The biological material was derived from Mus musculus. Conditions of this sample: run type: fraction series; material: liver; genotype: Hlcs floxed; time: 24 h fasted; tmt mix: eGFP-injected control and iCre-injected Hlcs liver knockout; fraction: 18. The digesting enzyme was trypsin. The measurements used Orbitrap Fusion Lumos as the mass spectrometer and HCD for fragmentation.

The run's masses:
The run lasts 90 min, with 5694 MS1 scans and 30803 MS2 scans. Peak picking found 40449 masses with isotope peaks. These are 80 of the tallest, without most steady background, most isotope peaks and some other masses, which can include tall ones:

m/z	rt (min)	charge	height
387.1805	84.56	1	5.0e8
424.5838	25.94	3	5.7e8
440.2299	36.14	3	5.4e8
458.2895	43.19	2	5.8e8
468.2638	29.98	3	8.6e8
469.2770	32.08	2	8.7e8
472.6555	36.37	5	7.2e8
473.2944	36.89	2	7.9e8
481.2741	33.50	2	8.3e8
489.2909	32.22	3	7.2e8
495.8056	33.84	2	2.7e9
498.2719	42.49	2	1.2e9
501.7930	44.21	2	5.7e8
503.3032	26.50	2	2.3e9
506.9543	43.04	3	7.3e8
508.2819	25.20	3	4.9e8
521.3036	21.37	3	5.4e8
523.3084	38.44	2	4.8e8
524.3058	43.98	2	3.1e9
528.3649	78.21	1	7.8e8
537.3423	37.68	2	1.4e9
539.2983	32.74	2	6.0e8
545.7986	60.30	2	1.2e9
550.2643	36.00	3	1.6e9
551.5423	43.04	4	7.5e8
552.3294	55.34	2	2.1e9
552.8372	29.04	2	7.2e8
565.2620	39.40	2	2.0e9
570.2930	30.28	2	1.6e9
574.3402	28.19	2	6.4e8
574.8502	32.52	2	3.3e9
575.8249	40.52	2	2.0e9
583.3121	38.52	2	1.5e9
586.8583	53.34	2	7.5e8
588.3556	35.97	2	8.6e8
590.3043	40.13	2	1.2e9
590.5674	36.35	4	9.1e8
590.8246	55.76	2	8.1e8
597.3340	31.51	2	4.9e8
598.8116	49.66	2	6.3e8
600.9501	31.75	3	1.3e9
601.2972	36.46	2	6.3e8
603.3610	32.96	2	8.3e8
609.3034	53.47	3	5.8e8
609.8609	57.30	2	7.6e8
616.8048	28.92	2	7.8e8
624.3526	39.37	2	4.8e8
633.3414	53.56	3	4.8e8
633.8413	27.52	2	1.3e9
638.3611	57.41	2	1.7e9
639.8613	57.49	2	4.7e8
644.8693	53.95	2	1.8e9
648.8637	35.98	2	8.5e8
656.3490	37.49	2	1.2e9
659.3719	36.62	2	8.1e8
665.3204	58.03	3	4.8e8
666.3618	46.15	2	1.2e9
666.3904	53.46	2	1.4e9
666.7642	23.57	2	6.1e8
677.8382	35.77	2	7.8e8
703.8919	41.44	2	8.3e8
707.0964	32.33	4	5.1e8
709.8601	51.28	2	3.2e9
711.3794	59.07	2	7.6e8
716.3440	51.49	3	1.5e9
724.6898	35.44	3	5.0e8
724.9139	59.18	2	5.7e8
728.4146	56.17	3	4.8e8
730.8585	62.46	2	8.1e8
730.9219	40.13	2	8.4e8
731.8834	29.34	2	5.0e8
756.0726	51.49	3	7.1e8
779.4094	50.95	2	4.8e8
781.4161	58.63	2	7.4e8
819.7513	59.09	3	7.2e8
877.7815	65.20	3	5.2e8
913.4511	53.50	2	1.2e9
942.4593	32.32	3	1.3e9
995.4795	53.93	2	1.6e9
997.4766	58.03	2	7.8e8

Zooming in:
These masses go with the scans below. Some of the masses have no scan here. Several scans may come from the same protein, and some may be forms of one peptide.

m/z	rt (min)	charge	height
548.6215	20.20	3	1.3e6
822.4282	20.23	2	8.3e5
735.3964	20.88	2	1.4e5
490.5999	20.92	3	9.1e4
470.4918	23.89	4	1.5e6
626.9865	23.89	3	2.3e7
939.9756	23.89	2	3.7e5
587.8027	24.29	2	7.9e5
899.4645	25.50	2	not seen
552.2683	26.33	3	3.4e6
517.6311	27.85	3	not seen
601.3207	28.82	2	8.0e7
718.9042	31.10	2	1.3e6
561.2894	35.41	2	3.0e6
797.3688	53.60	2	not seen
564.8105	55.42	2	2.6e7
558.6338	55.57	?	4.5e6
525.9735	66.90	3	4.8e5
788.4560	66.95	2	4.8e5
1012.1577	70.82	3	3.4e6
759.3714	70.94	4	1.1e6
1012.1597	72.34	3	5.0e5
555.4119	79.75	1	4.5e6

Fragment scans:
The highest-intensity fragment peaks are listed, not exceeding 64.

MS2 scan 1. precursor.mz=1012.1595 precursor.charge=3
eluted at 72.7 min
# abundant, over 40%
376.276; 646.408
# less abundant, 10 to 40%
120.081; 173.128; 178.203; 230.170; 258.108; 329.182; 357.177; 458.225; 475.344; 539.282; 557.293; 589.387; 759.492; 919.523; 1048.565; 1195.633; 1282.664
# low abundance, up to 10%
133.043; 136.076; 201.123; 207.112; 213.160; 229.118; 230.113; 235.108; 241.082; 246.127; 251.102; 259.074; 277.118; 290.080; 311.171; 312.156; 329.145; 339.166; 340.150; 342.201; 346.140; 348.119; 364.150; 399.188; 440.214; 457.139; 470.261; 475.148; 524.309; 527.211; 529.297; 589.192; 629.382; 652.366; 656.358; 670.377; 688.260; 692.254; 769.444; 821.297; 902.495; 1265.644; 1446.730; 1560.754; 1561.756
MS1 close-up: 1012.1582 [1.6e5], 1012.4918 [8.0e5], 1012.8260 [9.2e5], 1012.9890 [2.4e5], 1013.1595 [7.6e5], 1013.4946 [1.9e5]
Marked peaks: {"376.28": "y1 +K[TMT6plex]", "475.34": "y2 +V", "589.39": "y3 +N", "646.41": "y4 +G", "759.49": "y5 +I", "919.52": "y6 +C[Carbamidomethyl]", "1048.57": "y7 +E", "1195.63": "y8 +F", "1282.66": "y9 +S", "1560.75": "y11 +DY", "201.12": "b2 +SI", "329.18": "b3 +Q", "458.23": "b4 +E", "557.29": "b5 +V", "670.38": "b6 +L", "769.44": "b7 +V", "629.38": "y4-NH3", "902.50": "y6-NH3", "1265.64": "y9-NH3", "311.17": "b3-H2O", "312.16": "b3-NH3", "440.21": "b4-H2O", "539.28": "b5-H2O", "652.37": "b6-H2O", "173.13": "a2", "529.30": "a5", "207.11": "int. SF-CO", "213.16": "int. VL", "229.12": "int. EV", "230.11": "int. QE-CO", "235.11": "int. SF", "251.10": "int. YS", "258.11": "int. QE", "277.12": "int. FE", "290.08": "int. EC[Carbamidomethyl]", "329.15": "int. DGGV", "339.17": "int. QEV-H2O", "342.20": "int. EVL", "346.14": "int. SFE-H2O", "357.18": "int. QEV", "364.15": "int. SFE", "470.26": "int. IQEV", "527.21": "int. YSFE", "120.08": "imm(F)", "133.04": "imm(C(cam))", "136.08": "imm(Y)", "230.17": "whole tag", "1561.76": "y11+i"}
Ranked matches:
#1 SIQEVLVEM[Oxidation]TDGGVDYSFEC[Carbamidomethyl]IGNVK[TMT6plex] | 99%

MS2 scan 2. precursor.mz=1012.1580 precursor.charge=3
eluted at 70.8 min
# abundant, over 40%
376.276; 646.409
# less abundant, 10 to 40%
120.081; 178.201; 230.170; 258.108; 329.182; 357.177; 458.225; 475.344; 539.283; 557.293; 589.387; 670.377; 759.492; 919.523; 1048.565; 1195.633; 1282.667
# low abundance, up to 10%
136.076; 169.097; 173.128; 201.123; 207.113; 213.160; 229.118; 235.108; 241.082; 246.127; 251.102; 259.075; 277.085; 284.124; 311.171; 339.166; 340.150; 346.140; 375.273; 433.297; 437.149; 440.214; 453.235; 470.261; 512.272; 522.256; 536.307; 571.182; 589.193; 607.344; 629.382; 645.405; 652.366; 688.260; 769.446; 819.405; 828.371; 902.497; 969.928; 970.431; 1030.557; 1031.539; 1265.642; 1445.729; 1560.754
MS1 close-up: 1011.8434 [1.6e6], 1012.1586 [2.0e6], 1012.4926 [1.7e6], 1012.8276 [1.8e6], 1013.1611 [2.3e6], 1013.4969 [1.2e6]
The same precursor as scan 1, but 2 min earlier. Shared peaks include that scan's y3, y4, y5, y6, y7, y8, y9 and y11.
Marked peaks: {"376.28": "y1 +K[TMT6plex]", "475.34": "y2 +V", "589.39": "y3 +N", "646.41": "y4 +G", "759.49": "y5 +I", "919.52": "y6 +C[Carbamidomethyl]", "1048.57": "y7 +E", "1195.63": "y8 +F", "1282.67": "y9 +S", "1445.73": "y10 +Y", "1560.75": "y11 +D", "201.12": "b2 +SI", "329.18": "b3 +Q", "458.23": "b4 +E", "557.29": "b5 +V", "670.38": "b6 +L", "769.45": "b7 +V", "629.38": "y4-NH3", "902.50": "y6-NH3", "1030.56": "y7-H2O", "1031.54": "y7-NH3", "1265.64": "y9-NH3", "311.17": "b3-H2O", "440.21": "b4-H2O", "539.28": "b5-H2O", "652.37": "b6-H2O", "173.13": "a2", "207.11": "int. SF-CO", "213.16": "int. VL", "229.12": "int. EV", "235.11": "int. SF", "251.10": "int. YS", "258.11": "int. QE", "259.08": "int. EM[Oxidation]-H2O", "277.09": "int. EM[Oxidation]", "339.17": "int. QEV-H2O", "357.18": "int. QEV", "437.15": "int. FEC[Carbamidomethyl]", "470.26": "int. IQEV", "120.08": "imm(F)", "136.08": "imm(Y)", "230.17": "whole tag"}
Ranked matches:
#1 SIQEVLVEM[Oxidation]TDGGVDYSFEC[Carbamidomethyl]IGNVK[TMT6plex] | 99%

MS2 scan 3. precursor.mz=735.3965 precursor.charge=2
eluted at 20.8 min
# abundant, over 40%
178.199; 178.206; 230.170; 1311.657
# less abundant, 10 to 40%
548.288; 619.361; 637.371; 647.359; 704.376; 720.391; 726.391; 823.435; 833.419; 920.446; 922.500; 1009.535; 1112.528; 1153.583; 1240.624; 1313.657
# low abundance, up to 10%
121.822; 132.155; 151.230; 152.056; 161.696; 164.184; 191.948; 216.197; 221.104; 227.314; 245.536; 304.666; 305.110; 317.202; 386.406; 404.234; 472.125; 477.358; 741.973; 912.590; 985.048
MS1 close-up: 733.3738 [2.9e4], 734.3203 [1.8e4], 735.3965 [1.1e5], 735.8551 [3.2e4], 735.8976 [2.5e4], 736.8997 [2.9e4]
Marked peaks: {"637.37": "y4", "823.44": "y6 +GE", "922.50": "y7 +V", "1009.54": "y8 +S", "1153.58": "y10 +SG", "317.20": "b1 +[TMT6plex]-S", "404.23": "b2 +S", "548.29": "b4 +GS", "647.36": "b5 +V", "704.38": "b6 +G", "833.42": "b7 +E", "920.45": "b8 +S", "619.36": "y4-H2O", "726.39": "prec-H2O²⁺", "230.17": "whole tag"}
Ranked matches:
#1 [TMT6plex]-SSGSVGESSSK[TMT6plex] | 99%

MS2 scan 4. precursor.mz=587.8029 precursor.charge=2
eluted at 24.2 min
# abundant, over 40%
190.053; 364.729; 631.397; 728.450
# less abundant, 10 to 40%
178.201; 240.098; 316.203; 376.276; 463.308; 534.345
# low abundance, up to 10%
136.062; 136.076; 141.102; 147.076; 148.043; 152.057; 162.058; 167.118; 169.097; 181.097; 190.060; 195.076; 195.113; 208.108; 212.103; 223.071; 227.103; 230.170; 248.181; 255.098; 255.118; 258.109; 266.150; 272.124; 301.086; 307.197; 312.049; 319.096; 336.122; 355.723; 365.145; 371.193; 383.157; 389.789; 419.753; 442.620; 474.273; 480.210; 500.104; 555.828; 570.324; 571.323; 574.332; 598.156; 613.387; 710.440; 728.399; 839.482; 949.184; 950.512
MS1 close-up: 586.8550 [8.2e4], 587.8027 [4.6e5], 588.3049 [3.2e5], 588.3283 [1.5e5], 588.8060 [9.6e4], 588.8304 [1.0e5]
Marked peaks: {"376.28": "y1 +K[TMT6plex]", "463.31": "y2 +S", "534.35": "y3 +A", "631.40": "y4 +P", "316.20": "y4²⁺", "728.45": "y5 +P", "364.73": "y5²⁺", "190.05": "b1 +[Acetyl]-M[Oxidation]", "319.10": "b2 +E", "613.39": "y4-H2O", "307.20": "y4-H2O²⁺", "710.44": "y5-H2O", "355.72": "y5-H2O²⁺", "839.48": "y6-NH3", "419.75": "y6-H2O²⁺", "255.10": "b2-CH4SO", "301.09": "b2-H2O", "383.16": "b3-CH4SO", "480.21": "b4-CH4SO", "162.06": "a1", "141.10": "int. PA-CO", "167.12": "int. PP-CO", "169.10": "int. PA", "195.11": "int. PP", "240.10": "int. EQ-H2O", "258.11": "int. EQ", "266.15": "int. PPA", "230.17": "whole tag"}
Ranked matches:
#1 [Acetyl]-M[Oxidation]EQPPASK[TMT6plex] | 99%

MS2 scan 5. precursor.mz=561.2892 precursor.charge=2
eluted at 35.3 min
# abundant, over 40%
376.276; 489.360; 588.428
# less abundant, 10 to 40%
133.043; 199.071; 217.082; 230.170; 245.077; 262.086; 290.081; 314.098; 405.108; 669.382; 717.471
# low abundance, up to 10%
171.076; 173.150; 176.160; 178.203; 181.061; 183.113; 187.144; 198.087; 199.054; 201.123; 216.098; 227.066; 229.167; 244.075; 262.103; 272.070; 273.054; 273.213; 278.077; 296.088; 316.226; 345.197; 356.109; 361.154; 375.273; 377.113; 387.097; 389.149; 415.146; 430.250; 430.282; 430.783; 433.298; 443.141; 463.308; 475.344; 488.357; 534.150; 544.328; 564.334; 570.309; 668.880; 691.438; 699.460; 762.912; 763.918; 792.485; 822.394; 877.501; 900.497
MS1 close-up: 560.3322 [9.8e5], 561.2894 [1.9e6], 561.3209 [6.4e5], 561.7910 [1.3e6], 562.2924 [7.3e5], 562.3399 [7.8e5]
Marked peaks: {"376.28": "y1 +K[TMT6plex]", "489.36": "y2 +L", "588.43": "y3 +V", "717.47": "y4 +E", "877.50": "y5 +C[Carbamidomethyl]", "245.08": "b2 +DE", "405.11": "b3 +C[Carbamidomethyl]", "534.15": "b4 +E", "699.46": "y4-H2O", "430.25": "y5-H2O²⁺", "227.07": "b2-H2O", "387.10": "b3-H2O", "217.08": "a2", "377.11": "a3", "262.09": "int. EC[Carbamidomethyl]-CO", "272.07": "int. EC[Carbamidomethyl]-H2O", "290.08": "int. EC[Carbamidomethyl]", "389.15": "int. C[Carbamidomethyl]EV", "133.04": "imm(C(cam))", "230.17": "whole tag"}
Ranked matches:
#1 DEC[Carbamidomethyl]EVLK[TMT6plex] | 98%

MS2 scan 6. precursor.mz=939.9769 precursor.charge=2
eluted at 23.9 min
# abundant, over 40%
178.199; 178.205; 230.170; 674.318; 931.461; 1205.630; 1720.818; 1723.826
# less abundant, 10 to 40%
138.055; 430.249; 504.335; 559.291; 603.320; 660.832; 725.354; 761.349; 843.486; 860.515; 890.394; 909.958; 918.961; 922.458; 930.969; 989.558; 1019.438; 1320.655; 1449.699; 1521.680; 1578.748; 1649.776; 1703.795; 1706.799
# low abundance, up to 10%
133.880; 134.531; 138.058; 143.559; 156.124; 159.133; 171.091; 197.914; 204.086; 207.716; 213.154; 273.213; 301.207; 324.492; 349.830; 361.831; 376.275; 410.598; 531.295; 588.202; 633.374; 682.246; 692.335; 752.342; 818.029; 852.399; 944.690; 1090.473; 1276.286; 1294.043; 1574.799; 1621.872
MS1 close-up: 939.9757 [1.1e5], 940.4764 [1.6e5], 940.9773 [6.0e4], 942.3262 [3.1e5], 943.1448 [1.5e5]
Marked peaks: {"376.28": "y1 +K[TMT6plex]", "504.34": "y2 +Q", "633.37": "y3 +E", "860.52": "y5 +AR", "989.56": "y6 +E", "1205.63": "y8 +SE", "603.32": "y8²⁺", "1320.66": "y9 +D", "660.83": "y9²⁺", "1449.70": "y10 +E", "725.35": "y10²⁺", "1578.75": "y11 +E", "301.21": "b1 +[TMT6plex]-A", "430.25": "b2 +E", "559.29": "b3 +E", "674.32": "b4 +D", "761.35": "b5 +S", "890.39": "b6 +E", "1019.44": "b7 +E", "1090.47": "b8 +A", "752.34": "b11²⁺ +REQ", "843.49": "y5-NH3", "273.21": "a1", "531.30": "a3", "930.97": "prec-H2O²⁺", "931.46": "prec-NH3²⁺", "230.17": "whole tag"}
Ranked matches:
#1 [TMT6plex]-AEEDSEEAREQK[TMT6plex] | 99%

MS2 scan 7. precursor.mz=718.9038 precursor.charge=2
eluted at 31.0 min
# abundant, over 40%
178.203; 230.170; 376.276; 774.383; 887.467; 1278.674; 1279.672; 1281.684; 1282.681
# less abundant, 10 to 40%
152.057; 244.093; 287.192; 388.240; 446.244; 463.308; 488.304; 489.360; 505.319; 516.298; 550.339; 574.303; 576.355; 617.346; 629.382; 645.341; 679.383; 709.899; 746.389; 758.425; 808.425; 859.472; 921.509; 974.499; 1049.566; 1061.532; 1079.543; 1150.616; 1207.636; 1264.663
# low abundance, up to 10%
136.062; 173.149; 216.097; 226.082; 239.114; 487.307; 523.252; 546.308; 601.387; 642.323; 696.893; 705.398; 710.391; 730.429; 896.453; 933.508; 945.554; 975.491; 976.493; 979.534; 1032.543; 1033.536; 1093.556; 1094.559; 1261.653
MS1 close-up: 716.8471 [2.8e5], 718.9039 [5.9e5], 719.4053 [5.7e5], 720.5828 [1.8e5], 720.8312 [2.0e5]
Marked peaks: {"376.28": "y1 +K[TMT6plex]", "463.31": "y2 +S", "550.34": "y3 +S", "679.38": "y4 +E", "808.43": "y5 +E", "921.51": "y6 +L", "1049.57": "y7 +Q", "1150.62": "y8 +T", "287.19": "b1 +[TMT6plex]-G", "388.24": "b2 +T", "516.30": "b3 +Q", "629.38": "b4 +L", "758.43": "b5 +E", "887.47": "b6 +E", "974.50": "b7 +S", "1061.53": "b8 +S", "1032.54": "y7-NH3", "488.30": "a3", "601.39": "a4", "730.43": "a5", "859.47": "a6", "1033.54": "a8", "709.90": "prec-H2O²⁺", "710.39": "prec-NH3²⁺", "230.17": "whole tag"}
Ranked matches:
#1 [TMT6plex]-GTQLEESSK[TMT6plex] | 99%

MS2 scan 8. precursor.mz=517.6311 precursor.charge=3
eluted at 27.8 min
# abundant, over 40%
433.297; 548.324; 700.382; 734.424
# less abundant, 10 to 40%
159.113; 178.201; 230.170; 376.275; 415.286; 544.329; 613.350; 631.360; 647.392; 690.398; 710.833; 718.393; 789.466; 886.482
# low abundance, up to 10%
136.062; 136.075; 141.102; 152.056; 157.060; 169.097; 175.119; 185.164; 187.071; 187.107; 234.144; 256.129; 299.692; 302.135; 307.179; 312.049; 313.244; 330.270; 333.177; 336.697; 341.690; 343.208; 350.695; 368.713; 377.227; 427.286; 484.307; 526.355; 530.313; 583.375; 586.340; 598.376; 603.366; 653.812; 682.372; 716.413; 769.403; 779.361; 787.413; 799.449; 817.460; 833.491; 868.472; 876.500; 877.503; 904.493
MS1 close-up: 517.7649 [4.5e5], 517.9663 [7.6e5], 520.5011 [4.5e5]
Marked peaks: {"376.28": "y1 +K[TMT6plex]", "433.30": "y2 +G", "548.32": "y3 +D", "647.39": "y4 +V", "734.42": "y5 +S", "833.49": "y6 +V", "415.29": "b2 +K[TMT6plex]G", "544.33": "b3 +E", "631.36": "b4 +S", "718.39": "b5 +S", "817.46": "b6 +V", "904.49": "b7 +S", "530.31": "y3-H2O", "716.41": "y5-H2O", "613.35": "b4-H2O", "307.18": "b4-H2O²⁺", "700.38": "b5-H2O", "350.70": "b5-H2O²⁺", "799.45": "b6-H2O", "886.48": "b7-H2O", "330.27": "a1", "603.37": "a4", "690.40": "a5", "789.47": "a6", "876.50": "a7", "159.11": "int. SV-CO", "169.10": "int. SV-H2O", "187.07": "int. GE", "187.11": "int. SV", "302.14": "int. SVD", "230.17": "whole tag"}
Ranked matches:
#1 K[TMT6plex]GESSVSVDGK[TMT6plex] | 99%

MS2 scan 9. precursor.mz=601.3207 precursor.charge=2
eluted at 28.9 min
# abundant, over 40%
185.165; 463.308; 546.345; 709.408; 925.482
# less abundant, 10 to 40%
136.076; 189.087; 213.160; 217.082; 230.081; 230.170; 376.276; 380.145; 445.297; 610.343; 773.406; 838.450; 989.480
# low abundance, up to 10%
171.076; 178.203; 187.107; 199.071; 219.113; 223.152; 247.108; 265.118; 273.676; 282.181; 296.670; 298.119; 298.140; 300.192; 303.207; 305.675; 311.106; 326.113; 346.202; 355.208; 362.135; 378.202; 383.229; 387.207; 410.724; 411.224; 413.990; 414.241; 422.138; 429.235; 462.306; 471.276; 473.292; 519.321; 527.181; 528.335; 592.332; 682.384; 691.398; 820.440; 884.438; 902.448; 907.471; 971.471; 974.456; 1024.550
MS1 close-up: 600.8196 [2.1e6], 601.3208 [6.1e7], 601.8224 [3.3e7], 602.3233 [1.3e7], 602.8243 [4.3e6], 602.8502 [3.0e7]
Marked peaks: {"376.28": "y1 +K[TMT6plex]", "463.31": "y2 +S", "610.34": "y3 +M[Oxidation]", "773.41": "y4 +Y", "387.21": "y4²⁺", "902.45": "y5 +E", "989.48": "y6 +S", "213.16": "b2 +LV", "300.19": "b3 +S", "429.24": "b4 +E", "445.30": "y2-H2O", "546.35": "y3-CH4SO", "592.33": "y3-H2O", "709.41": "y4-CH4SO", "355.21": "y4-CH4SO²⁺", "378.20": "y4-H2O²⁺", "838.45": "y5-CH4SO", "884.44": "y5-H2O", "925.48": "y6-CH4SO", "971.47": "y6-H2O", "1024.55": "y7-CH4SO", "282.18": "b3-H2O", "411.22": "b4-H2O", "185.17": "a2", "187.11": "int. VS", "189.09": "int. SE-CO", "199.07": "int. SE-H2O", "217.08": "int. SE", "311.11": "int. YM[Oxidation]", "362.14": "int. SEY-H2O", "380.15": "int. SEY", "527.18": "int. SEYM[Oxidation]", "136.08": "imm(Y)", "230.17": "whole tag"}
Ranked matches:
#1 LVSEYM[Oxidation]SK[TMT6plex] | 99%

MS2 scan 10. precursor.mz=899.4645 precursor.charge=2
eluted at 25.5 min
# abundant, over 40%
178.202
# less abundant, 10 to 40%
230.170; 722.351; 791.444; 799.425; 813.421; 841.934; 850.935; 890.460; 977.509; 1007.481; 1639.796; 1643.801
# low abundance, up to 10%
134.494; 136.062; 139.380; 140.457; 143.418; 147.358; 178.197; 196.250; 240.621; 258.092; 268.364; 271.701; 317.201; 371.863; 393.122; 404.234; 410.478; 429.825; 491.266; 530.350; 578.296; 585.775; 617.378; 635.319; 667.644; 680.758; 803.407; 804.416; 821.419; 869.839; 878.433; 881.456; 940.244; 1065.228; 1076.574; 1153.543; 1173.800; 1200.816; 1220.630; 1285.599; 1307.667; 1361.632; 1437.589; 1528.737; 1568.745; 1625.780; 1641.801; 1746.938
Marked peaks: {"530.35": "y3 +K[TMT6plex]GP", "617.38": "y4 +S", "791.44": "y6 +SS", "977.51": "y8 +GE", "1076.57": "y9 +V", "1220.63": "y11 +GS", "1307.67": "y12 +S", "317.20": "b1 +[TMT6plex]-S", "404.23": "b2 +S", "491.27": "b3 +S", "578.30": "b4 +S", "635.32": "b5 +G", "722.35": "b6 +S", "821.42": "b7 +V", "878.43": "b8 +G", "1007.48": "b9 +E", "813.42": "b13²⁺", "841.93": "b14²⁺ +G", "803.41": "b7-H2O", "804.42": "b13-H2O²⁺", "890.46": "prec-H2O²⁺", "230.17": "whole tag"}
Ranked matches:
#1 [TMT6plex]-SSSSGSVGESSSK[TMT6plex]GP | 99%

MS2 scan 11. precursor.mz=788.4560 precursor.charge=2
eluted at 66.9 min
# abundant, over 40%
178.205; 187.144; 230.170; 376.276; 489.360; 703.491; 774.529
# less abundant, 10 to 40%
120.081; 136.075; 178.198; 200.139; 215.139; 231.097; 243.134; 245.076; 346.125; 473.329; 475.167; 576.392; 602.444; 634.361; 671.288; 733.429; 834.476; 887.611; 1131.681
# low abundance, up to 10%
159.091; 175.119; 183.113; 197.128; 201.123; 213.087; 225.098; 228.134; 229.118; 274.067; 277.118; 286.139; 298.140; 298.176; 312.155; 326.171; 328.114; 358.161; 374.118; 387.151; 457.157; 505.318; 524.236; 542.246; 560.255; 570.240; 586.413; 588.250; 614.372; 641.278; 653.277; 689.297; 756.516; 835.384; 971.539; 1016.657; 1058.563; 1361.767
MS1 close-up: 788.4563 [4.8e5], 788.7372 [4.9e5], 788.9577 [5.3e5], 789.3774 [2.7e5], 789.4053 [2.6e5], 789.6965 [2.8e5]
Marked peaks: {"376.28": "y1 +K[TMT6plex]", "489.36": "y2 +L", "602.44": "y3 +I", "703.49": "y4 +T", "774.53": "y5 +A", "887.61": "y6 +I", "1016.66": "y7 +E", "1131.68": "y8 +D", "1361.77": "y10 +TE", "215.14": "b2 +TL", "560.26": "b5 +TED", "689.30": "b6 +E", "756.52": "y5-H2O", "197.13": "b2-H2O", "298.18": "b3-H2O", "542.25": "b5-H2O", "671.29": "b6-H2O", "187.14": "a2", "213.09": "int. TE-H2O", "231.10": "int. TE", "243.13": "int. EI", "245.08": "int. ED", "328.11": "int. TED-H2O", "346.13": "int. TED", "358.16": "int. DEI", "374.12": "int. EDE", "475.17": "int. TEDE", "230.17": "whole tag"}
Ranked matches:
#1 TLTEDEIATILK[TMT6plex] | 99%

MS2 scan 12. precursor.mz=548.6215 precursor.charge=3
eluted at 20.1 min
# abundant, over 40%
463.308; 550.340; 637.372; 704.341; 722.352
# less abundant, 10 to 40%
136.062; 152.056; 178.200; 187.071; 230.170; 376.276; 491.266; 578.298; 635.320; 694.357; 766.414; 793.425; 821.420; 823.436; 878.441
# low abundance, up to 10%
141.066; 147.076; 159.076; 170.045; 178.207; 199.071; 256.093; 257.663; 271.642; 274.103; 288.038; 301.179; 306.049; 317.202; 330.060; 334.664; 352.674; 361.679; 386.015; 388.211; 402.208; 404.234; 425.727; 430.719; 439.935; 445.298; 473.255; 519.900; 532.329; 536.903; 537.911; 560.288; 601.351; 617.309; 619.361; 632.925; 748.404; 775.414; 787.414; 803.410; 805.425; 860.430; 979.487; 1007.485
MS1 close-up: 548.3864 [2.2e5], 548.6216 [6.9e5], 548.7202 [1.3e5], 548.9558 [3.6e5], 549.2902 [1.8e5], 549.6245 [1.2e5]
Against scan 10, the neutral mass is about 154.07 Da lighter. Shared peaks include that scan's b2, b3, b4, b5, b6, b7, b8 and b9. Moved by the same mass: scan 10's y3 to 376.28 (y1 here), y4 to 463.31 (y2 here), y6 to 637.37 (y4 here), y8 to 823.44 (y6 here).
Marked peaks: {"376.28": "y1 +K[TMT6plex]", "463.31": "y2 +S", "550.34": "y3 +S", "637.37": "y4 +S", "766.41": "y5 +E", "823.44": "y6 +G", "317.20": "b1 +[TMT6plex]-S", "404.23": "b2 +S", "491.27": "b3 +S", "578.30": "b4 +S", "635.32": "b5 +G", "722.35": "b6 +S", "821.42": "b7 +V", "878.44": "b8 +G", "1007.49": "b9 +E", "445.30": "y2-H2O", "532.33": "y3-H2O", "619.36": "y4-H2O", "748.40": "y5-H2O", "805.43": "y6-H2O", "473.26": "b3-H2O", "560.29": "b4-H2O", "617.31": "b5-H2O", "704.34": "b6-H2O", "803.41": "b7-H2O", "860.43": "b8-H2O", "694.36": "a6", "793.43": "a7", "979.49": "a9", "159.08": "int. GE-CO", "187.07": "int. GE", "256.09": "int. GES-H2O", "274.10": "int. GES", "230.17": "whole tag"}
Ranked matches:
#1 [TMT6plex]-SSSSGSVGESSSK[TMT6plex] | 99%

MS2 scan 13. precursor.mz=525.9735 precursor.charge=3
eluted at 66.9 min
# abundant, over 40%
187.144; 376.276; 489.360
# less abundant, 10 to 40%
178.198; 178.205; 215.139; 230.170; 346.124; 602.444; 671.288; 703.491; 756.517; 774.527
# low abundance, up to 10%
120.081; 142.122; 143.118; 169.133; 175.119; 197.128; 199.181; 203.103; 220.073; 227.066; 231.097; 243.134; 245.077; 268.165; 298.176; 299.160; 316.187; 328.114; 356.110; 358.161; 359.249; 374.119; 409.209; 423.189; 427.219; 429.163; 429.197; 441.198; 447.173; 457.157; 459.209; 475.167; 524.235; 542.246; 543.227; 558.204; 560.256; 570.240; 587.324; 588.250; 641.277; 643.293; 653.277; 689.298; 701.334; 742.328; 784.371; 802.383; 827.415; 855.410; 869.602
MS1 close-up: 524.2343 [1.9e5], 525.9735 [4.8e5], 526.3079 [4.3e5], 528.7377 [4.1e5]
Same neutral mass as scan 11, at another charge and at about the same time. Recurring here: that scan's b2, b5, b6, y1, y2, y3, y4 and y5.
Marked peaks: {"376.28": "y1 +K[TMT6plex]", "489.36": "y2 +L", "602.44": "y3 +I", "703.49": "y4 +T", "774.53": "y5 +A", "215.14": "b2 +TL", "316.19": "b3 +T", "560.26": "b5 +ED", "689.30": "b6 +E", "802.38": "b7 +I", "359.25": "y1-NH3", "756.52": "y5-H2O", "869.60": "y6-H2O", "197.13": "b2-H2O", "298.18": "b3-H2O", "427.22": "b4-H2O", "542.25": "b5-H2O", "671.29": "b6-H2O", "784.37": "b7-H2O", "855.41": "b8-H2O", "187.14": "a2", "203.10": "int. TE-CO", "227.07": "int. ED-H2O", "231.10": "int. TE", "243.13": "int. EI", "245.08": "int. ED", "328.11": "int. TED-H2O", "346.12": "int. TED", "356.11": "int. EDE-H2O", "358.16": "int. DEI", "374.12": "int. EDE", "429.20": "int. DEIA", "459.21": "int. LTED", "475.17": "int. TEDE", "230.17": "whole tag"}
Ranked matches:
#1 TLTEDEIATILK[TMT6plex] | 99%

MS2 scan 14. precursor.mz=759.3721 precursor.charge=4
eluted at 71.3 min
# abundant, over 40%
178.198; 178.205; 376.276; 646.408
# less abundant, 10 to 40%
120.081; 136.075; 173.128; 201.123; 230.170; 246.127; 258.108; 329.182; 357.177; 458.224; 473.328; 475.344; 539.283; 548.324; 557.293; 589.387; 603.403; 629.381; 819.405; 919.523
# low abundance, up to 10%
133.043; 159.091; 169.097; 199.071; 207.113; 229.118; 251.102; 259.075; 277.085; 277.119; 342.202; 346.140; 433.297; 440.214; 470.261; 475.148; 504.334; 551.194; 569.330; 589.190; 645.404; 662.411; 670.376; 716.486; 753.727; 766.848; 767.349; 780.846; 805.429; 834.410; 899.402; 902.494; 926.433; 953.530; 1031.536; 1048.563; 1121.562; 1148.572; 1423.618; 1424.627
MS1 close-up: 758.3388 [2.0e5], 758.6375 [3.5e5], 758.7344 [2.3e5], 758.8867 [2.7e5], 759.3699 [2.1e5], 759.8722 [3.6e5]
The same neutral mass as scan 1, at another charge. Recurring here: that scan's b5, b6, y1, y2, y3, y4, y6 and y7.
Marked peaks: {"376.28": "y1 +K[TMT6plex]", "475.34": "y2 +V", "589.39": "y3 +N", "646.41": "y4 +G", "919.52": "y6 +C[Carbamidomethyl]I", "1048.56": "y7 +E", "201.12": "b2 +SI", "329.18": "b3 +Q", "458.22": "b4 +E", "557.29": "b5 +V", "670.38": "b6 +L", "629.38": "y4-NH3", "902.49": "y6-NH3", "1031.54": "y7-NH3", "440.21": "b4-H2O", "539.28": "b5-H2O", "173.13": "a2", "229.12": "int. EV", "251.10": "int. YS", "258.11": "int. QE", "259.08": "int. EM[Oxidation]-H2O", "277.09": "int. EM[Oxidation]", "277.12": "int. FE", "342.20": "int. EVL", "357.18": "int. QEV", "470.26": "int. IQEV", "120.08": "imm(F)", "133.04": "imm(C(cam))", "136.08": "imm(Y)", "230.17": "whole tag"}
Ranked matches:
#1 SIQEVLVEM[Oxidation]TDGGVDYSFEC[Carbamidomethyl]IGNVK[TMT6plex] | 90%

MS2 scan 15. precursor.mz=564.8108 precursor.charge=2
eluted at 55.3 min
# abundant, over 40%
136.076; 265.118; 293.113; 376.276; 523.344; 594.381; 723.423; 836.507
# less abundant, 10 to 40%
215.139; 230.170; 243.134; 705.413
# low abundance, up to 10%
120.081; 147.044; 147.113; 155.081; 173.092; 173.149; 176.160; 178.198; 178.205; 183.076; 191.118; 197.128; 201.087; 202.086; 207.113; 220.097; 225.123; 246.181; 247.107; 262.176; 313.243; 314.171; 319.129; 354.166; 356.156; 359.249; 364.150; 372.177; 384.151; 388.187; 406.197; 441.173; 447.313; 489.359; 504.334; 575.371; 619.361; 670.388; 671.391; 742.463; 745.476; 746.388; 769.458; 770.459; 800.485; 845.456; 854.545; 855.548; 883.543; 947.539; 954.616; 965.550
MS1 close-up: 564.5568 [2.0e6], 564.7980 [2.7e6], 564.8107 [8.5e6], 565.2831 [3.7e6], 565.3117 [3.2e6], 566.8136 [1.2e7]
Marked peaks: {"376.28": "y1 +K[TMT6plex]", "523.34": "y2 +F", "594.38": "y3 +A", "723.42": "y4 +E", "836.51": "y5 +L", "965.55": "y6 +E", "293.11": "b2 +YE", "406.20": "b3 +L", "359.25": "y1-NH3", "705.41": "y4-H2O", "947.54": "y6-H2O", "388.19": "b3-H2O", "265.12": "a2", "173.09": "int. EA-CO", "183.08": "int. EA-H2O", "201.09": "int. EA", "215.14": "int. EL-CO", "225.12": "int. EL-H2O", "243.13": "int. EL", "314.17": "int. LEA", "354.17": "int. ELE-H2O", "372.18": "int. ELE", "120.08": "imm(F)", "136.08": "imm(Y)", "230.17": "whole tag"}
Ranked matches:
#1 YELEAFK[TMT6plex] | 99%

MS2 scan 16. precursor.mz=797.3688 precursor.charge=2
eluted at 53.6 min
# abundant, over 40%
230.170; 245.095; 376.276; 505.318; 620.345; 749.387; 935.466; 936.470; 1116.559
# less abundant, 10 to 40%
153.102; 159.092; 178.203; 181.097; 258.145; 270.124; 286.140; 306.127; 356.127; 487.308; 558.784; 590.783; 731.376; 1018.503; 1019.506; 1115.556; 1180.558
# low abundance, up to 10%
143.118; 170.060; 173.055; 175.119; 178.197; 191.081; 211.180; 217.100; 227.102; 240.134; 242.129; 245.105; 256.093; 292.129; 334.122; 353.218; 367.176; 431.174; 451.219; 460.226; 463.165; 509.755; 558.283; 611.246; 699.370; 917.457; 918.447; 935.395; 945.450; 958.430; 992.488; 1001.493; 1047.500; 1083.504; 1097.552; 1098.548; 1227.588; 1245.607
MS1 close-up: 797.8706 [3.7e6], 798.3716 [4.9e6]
Marked peaks: {"376.28": "y1 +K[TMT6plex]", "505.32": "y2 +E", "620.35": "y3 +D", "749.39": "y4 +E", "935.47": "y5 +W", "173.06": "b2 +DG", "286.14": "b3 +I", "487.31": "y2-H2O", "731.38": "y4-H2O", "917.46": "y5-H2O", "918.45": "y5-NH3", "1018.50": "y6-CH4SO", "1115.56": "y7-CH4SO", "258.15": "a3", "431.17": "int. PM[Oxidation]W", "463.17": "int. M[Oxidation]WE", "159.09": "imm(W)", "230.17": "whole tag"}
Ranked matches:
#1 DGIEPM[Oxidation]WEDEK[TMT6plex] | 95%

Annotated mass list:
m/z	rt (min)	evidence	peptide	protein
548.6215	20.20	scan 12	[TMT6plex]-SSSSGSVGESSSK[TMT6plex]	KRT10 of Homo sapiens (or a close relative), a contaminant
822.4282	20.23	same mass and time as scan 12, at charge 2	[TMT6plex]-SSSSGSVGESSSK[TMT6plex]	KRT10 of Homo sapiens (or a close relative), a contaminant
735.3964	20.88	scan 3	[TMT6plex]-SSGSVGESSSK[TMT6plex]	KRT10 of Homo sapiens (or a close relative), a contaminant
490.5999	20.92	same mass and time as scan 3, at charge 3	[TMT6plex]-SSGSVGESSSK[TMT6plex]	KRT10 of Homo sapiens (or a close relative), a contaminant
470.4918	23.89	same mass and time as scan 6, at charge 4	[TMT6plex]-AEEDSEEAREQK[TMT6plex]	Cdc37
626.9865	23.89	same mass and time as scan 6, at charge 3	[TMT6plex]-AEEDSEEAREQK[TMT6plex]	Cdc37
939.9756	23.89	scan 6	[TMT6plex]-AEEDSEEAREQK[TMT6plex]	Cdc37
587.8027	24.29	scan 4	[Acetyl]-M[Oxidation]EQPPASK[TMT6plex]	Stk3
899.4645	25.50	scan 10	[TMT6plex]-SSSSGSVGESSSK[TMT6plex]GP	KRT10 of Homo sapiens (or a close relative), a contaminant
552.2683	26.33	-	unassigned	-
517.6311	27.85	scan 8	K[TMT6plex]GESSVSVDGK[TMT6plex]	Ap3d1
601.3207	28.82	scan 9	LVSEYM[Oxidation]SK[TMT6plex]	Adh5
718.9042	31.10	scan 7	[TMT6plex]-GTQLEESSK[TMT6plex]	Raph1
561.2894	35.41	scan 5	DEC[Carbamidomethyl]EVLK[TMT6plex]	Ap3d1
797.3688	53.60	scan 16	DGIEPM[Oxidation]WEDEK[TMT6plex]	Eif4e
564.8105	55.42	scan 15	YELEAFK[TMT6plex]	Cdc37
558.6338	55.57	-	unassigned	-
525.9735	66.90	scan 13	TLTEDEIATILK[TMT6plex]	Stk3
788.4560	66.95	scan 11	TLTEDEIATILK[TMT6plex]	Stk3
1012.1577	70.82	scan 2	SIQEVLVEM[Oxidation]TDGGVDYSFEC[Carbamidomethyl]IGNVK[TMT6plex]	Adh5
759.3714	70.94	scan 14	SIQEVLVEM[Oxidation]TDGGVDYSFEC[Carbamidomethyl]IGNVK[TMT6plex]	Adh5
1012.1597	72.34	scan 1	SIQEVLVEM[Oxidation]TDGGVDYSFEC[Carbamidomethyl]IGNVK[TMT6plex]	Adh5
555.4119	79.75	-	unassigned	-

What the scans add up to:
- Scans 1, 2, 9 and 14: 2 peptides of Alcohol dehydrogenase class-3 (Adh5, P28474). These scans cover residues 249-273 and 331-338 of its 374 residues.
- Scans 3, 10 and 12: 3 peptides of Keratin, type I cytoskeletal 10 (KRT10, P13645, Homo sapiens), a common contaminant. These scans cover residues 568-582 of its 584 residues.
- Scans 4, 11 and 13: 2 peptides of Serine/threonine-protein kinase 3 (Stk3, Q9JI10). These scans cover residues 1-8 and 117-128 of its 497 residues.
- Scans 5 and 8: 2 peptides of AP-3 complex subunit delta-1 (Ap3d1, O54774). These scans cover residues 896-902 and 1168-1178 of its 1199 residues.
- Scans 6 and 15: 2 peptides of Hsp90 co-chaperone Cdc37 (Cdc37, Q61081). These scans cover residues 137-148 and 255-261 of its 379 residues.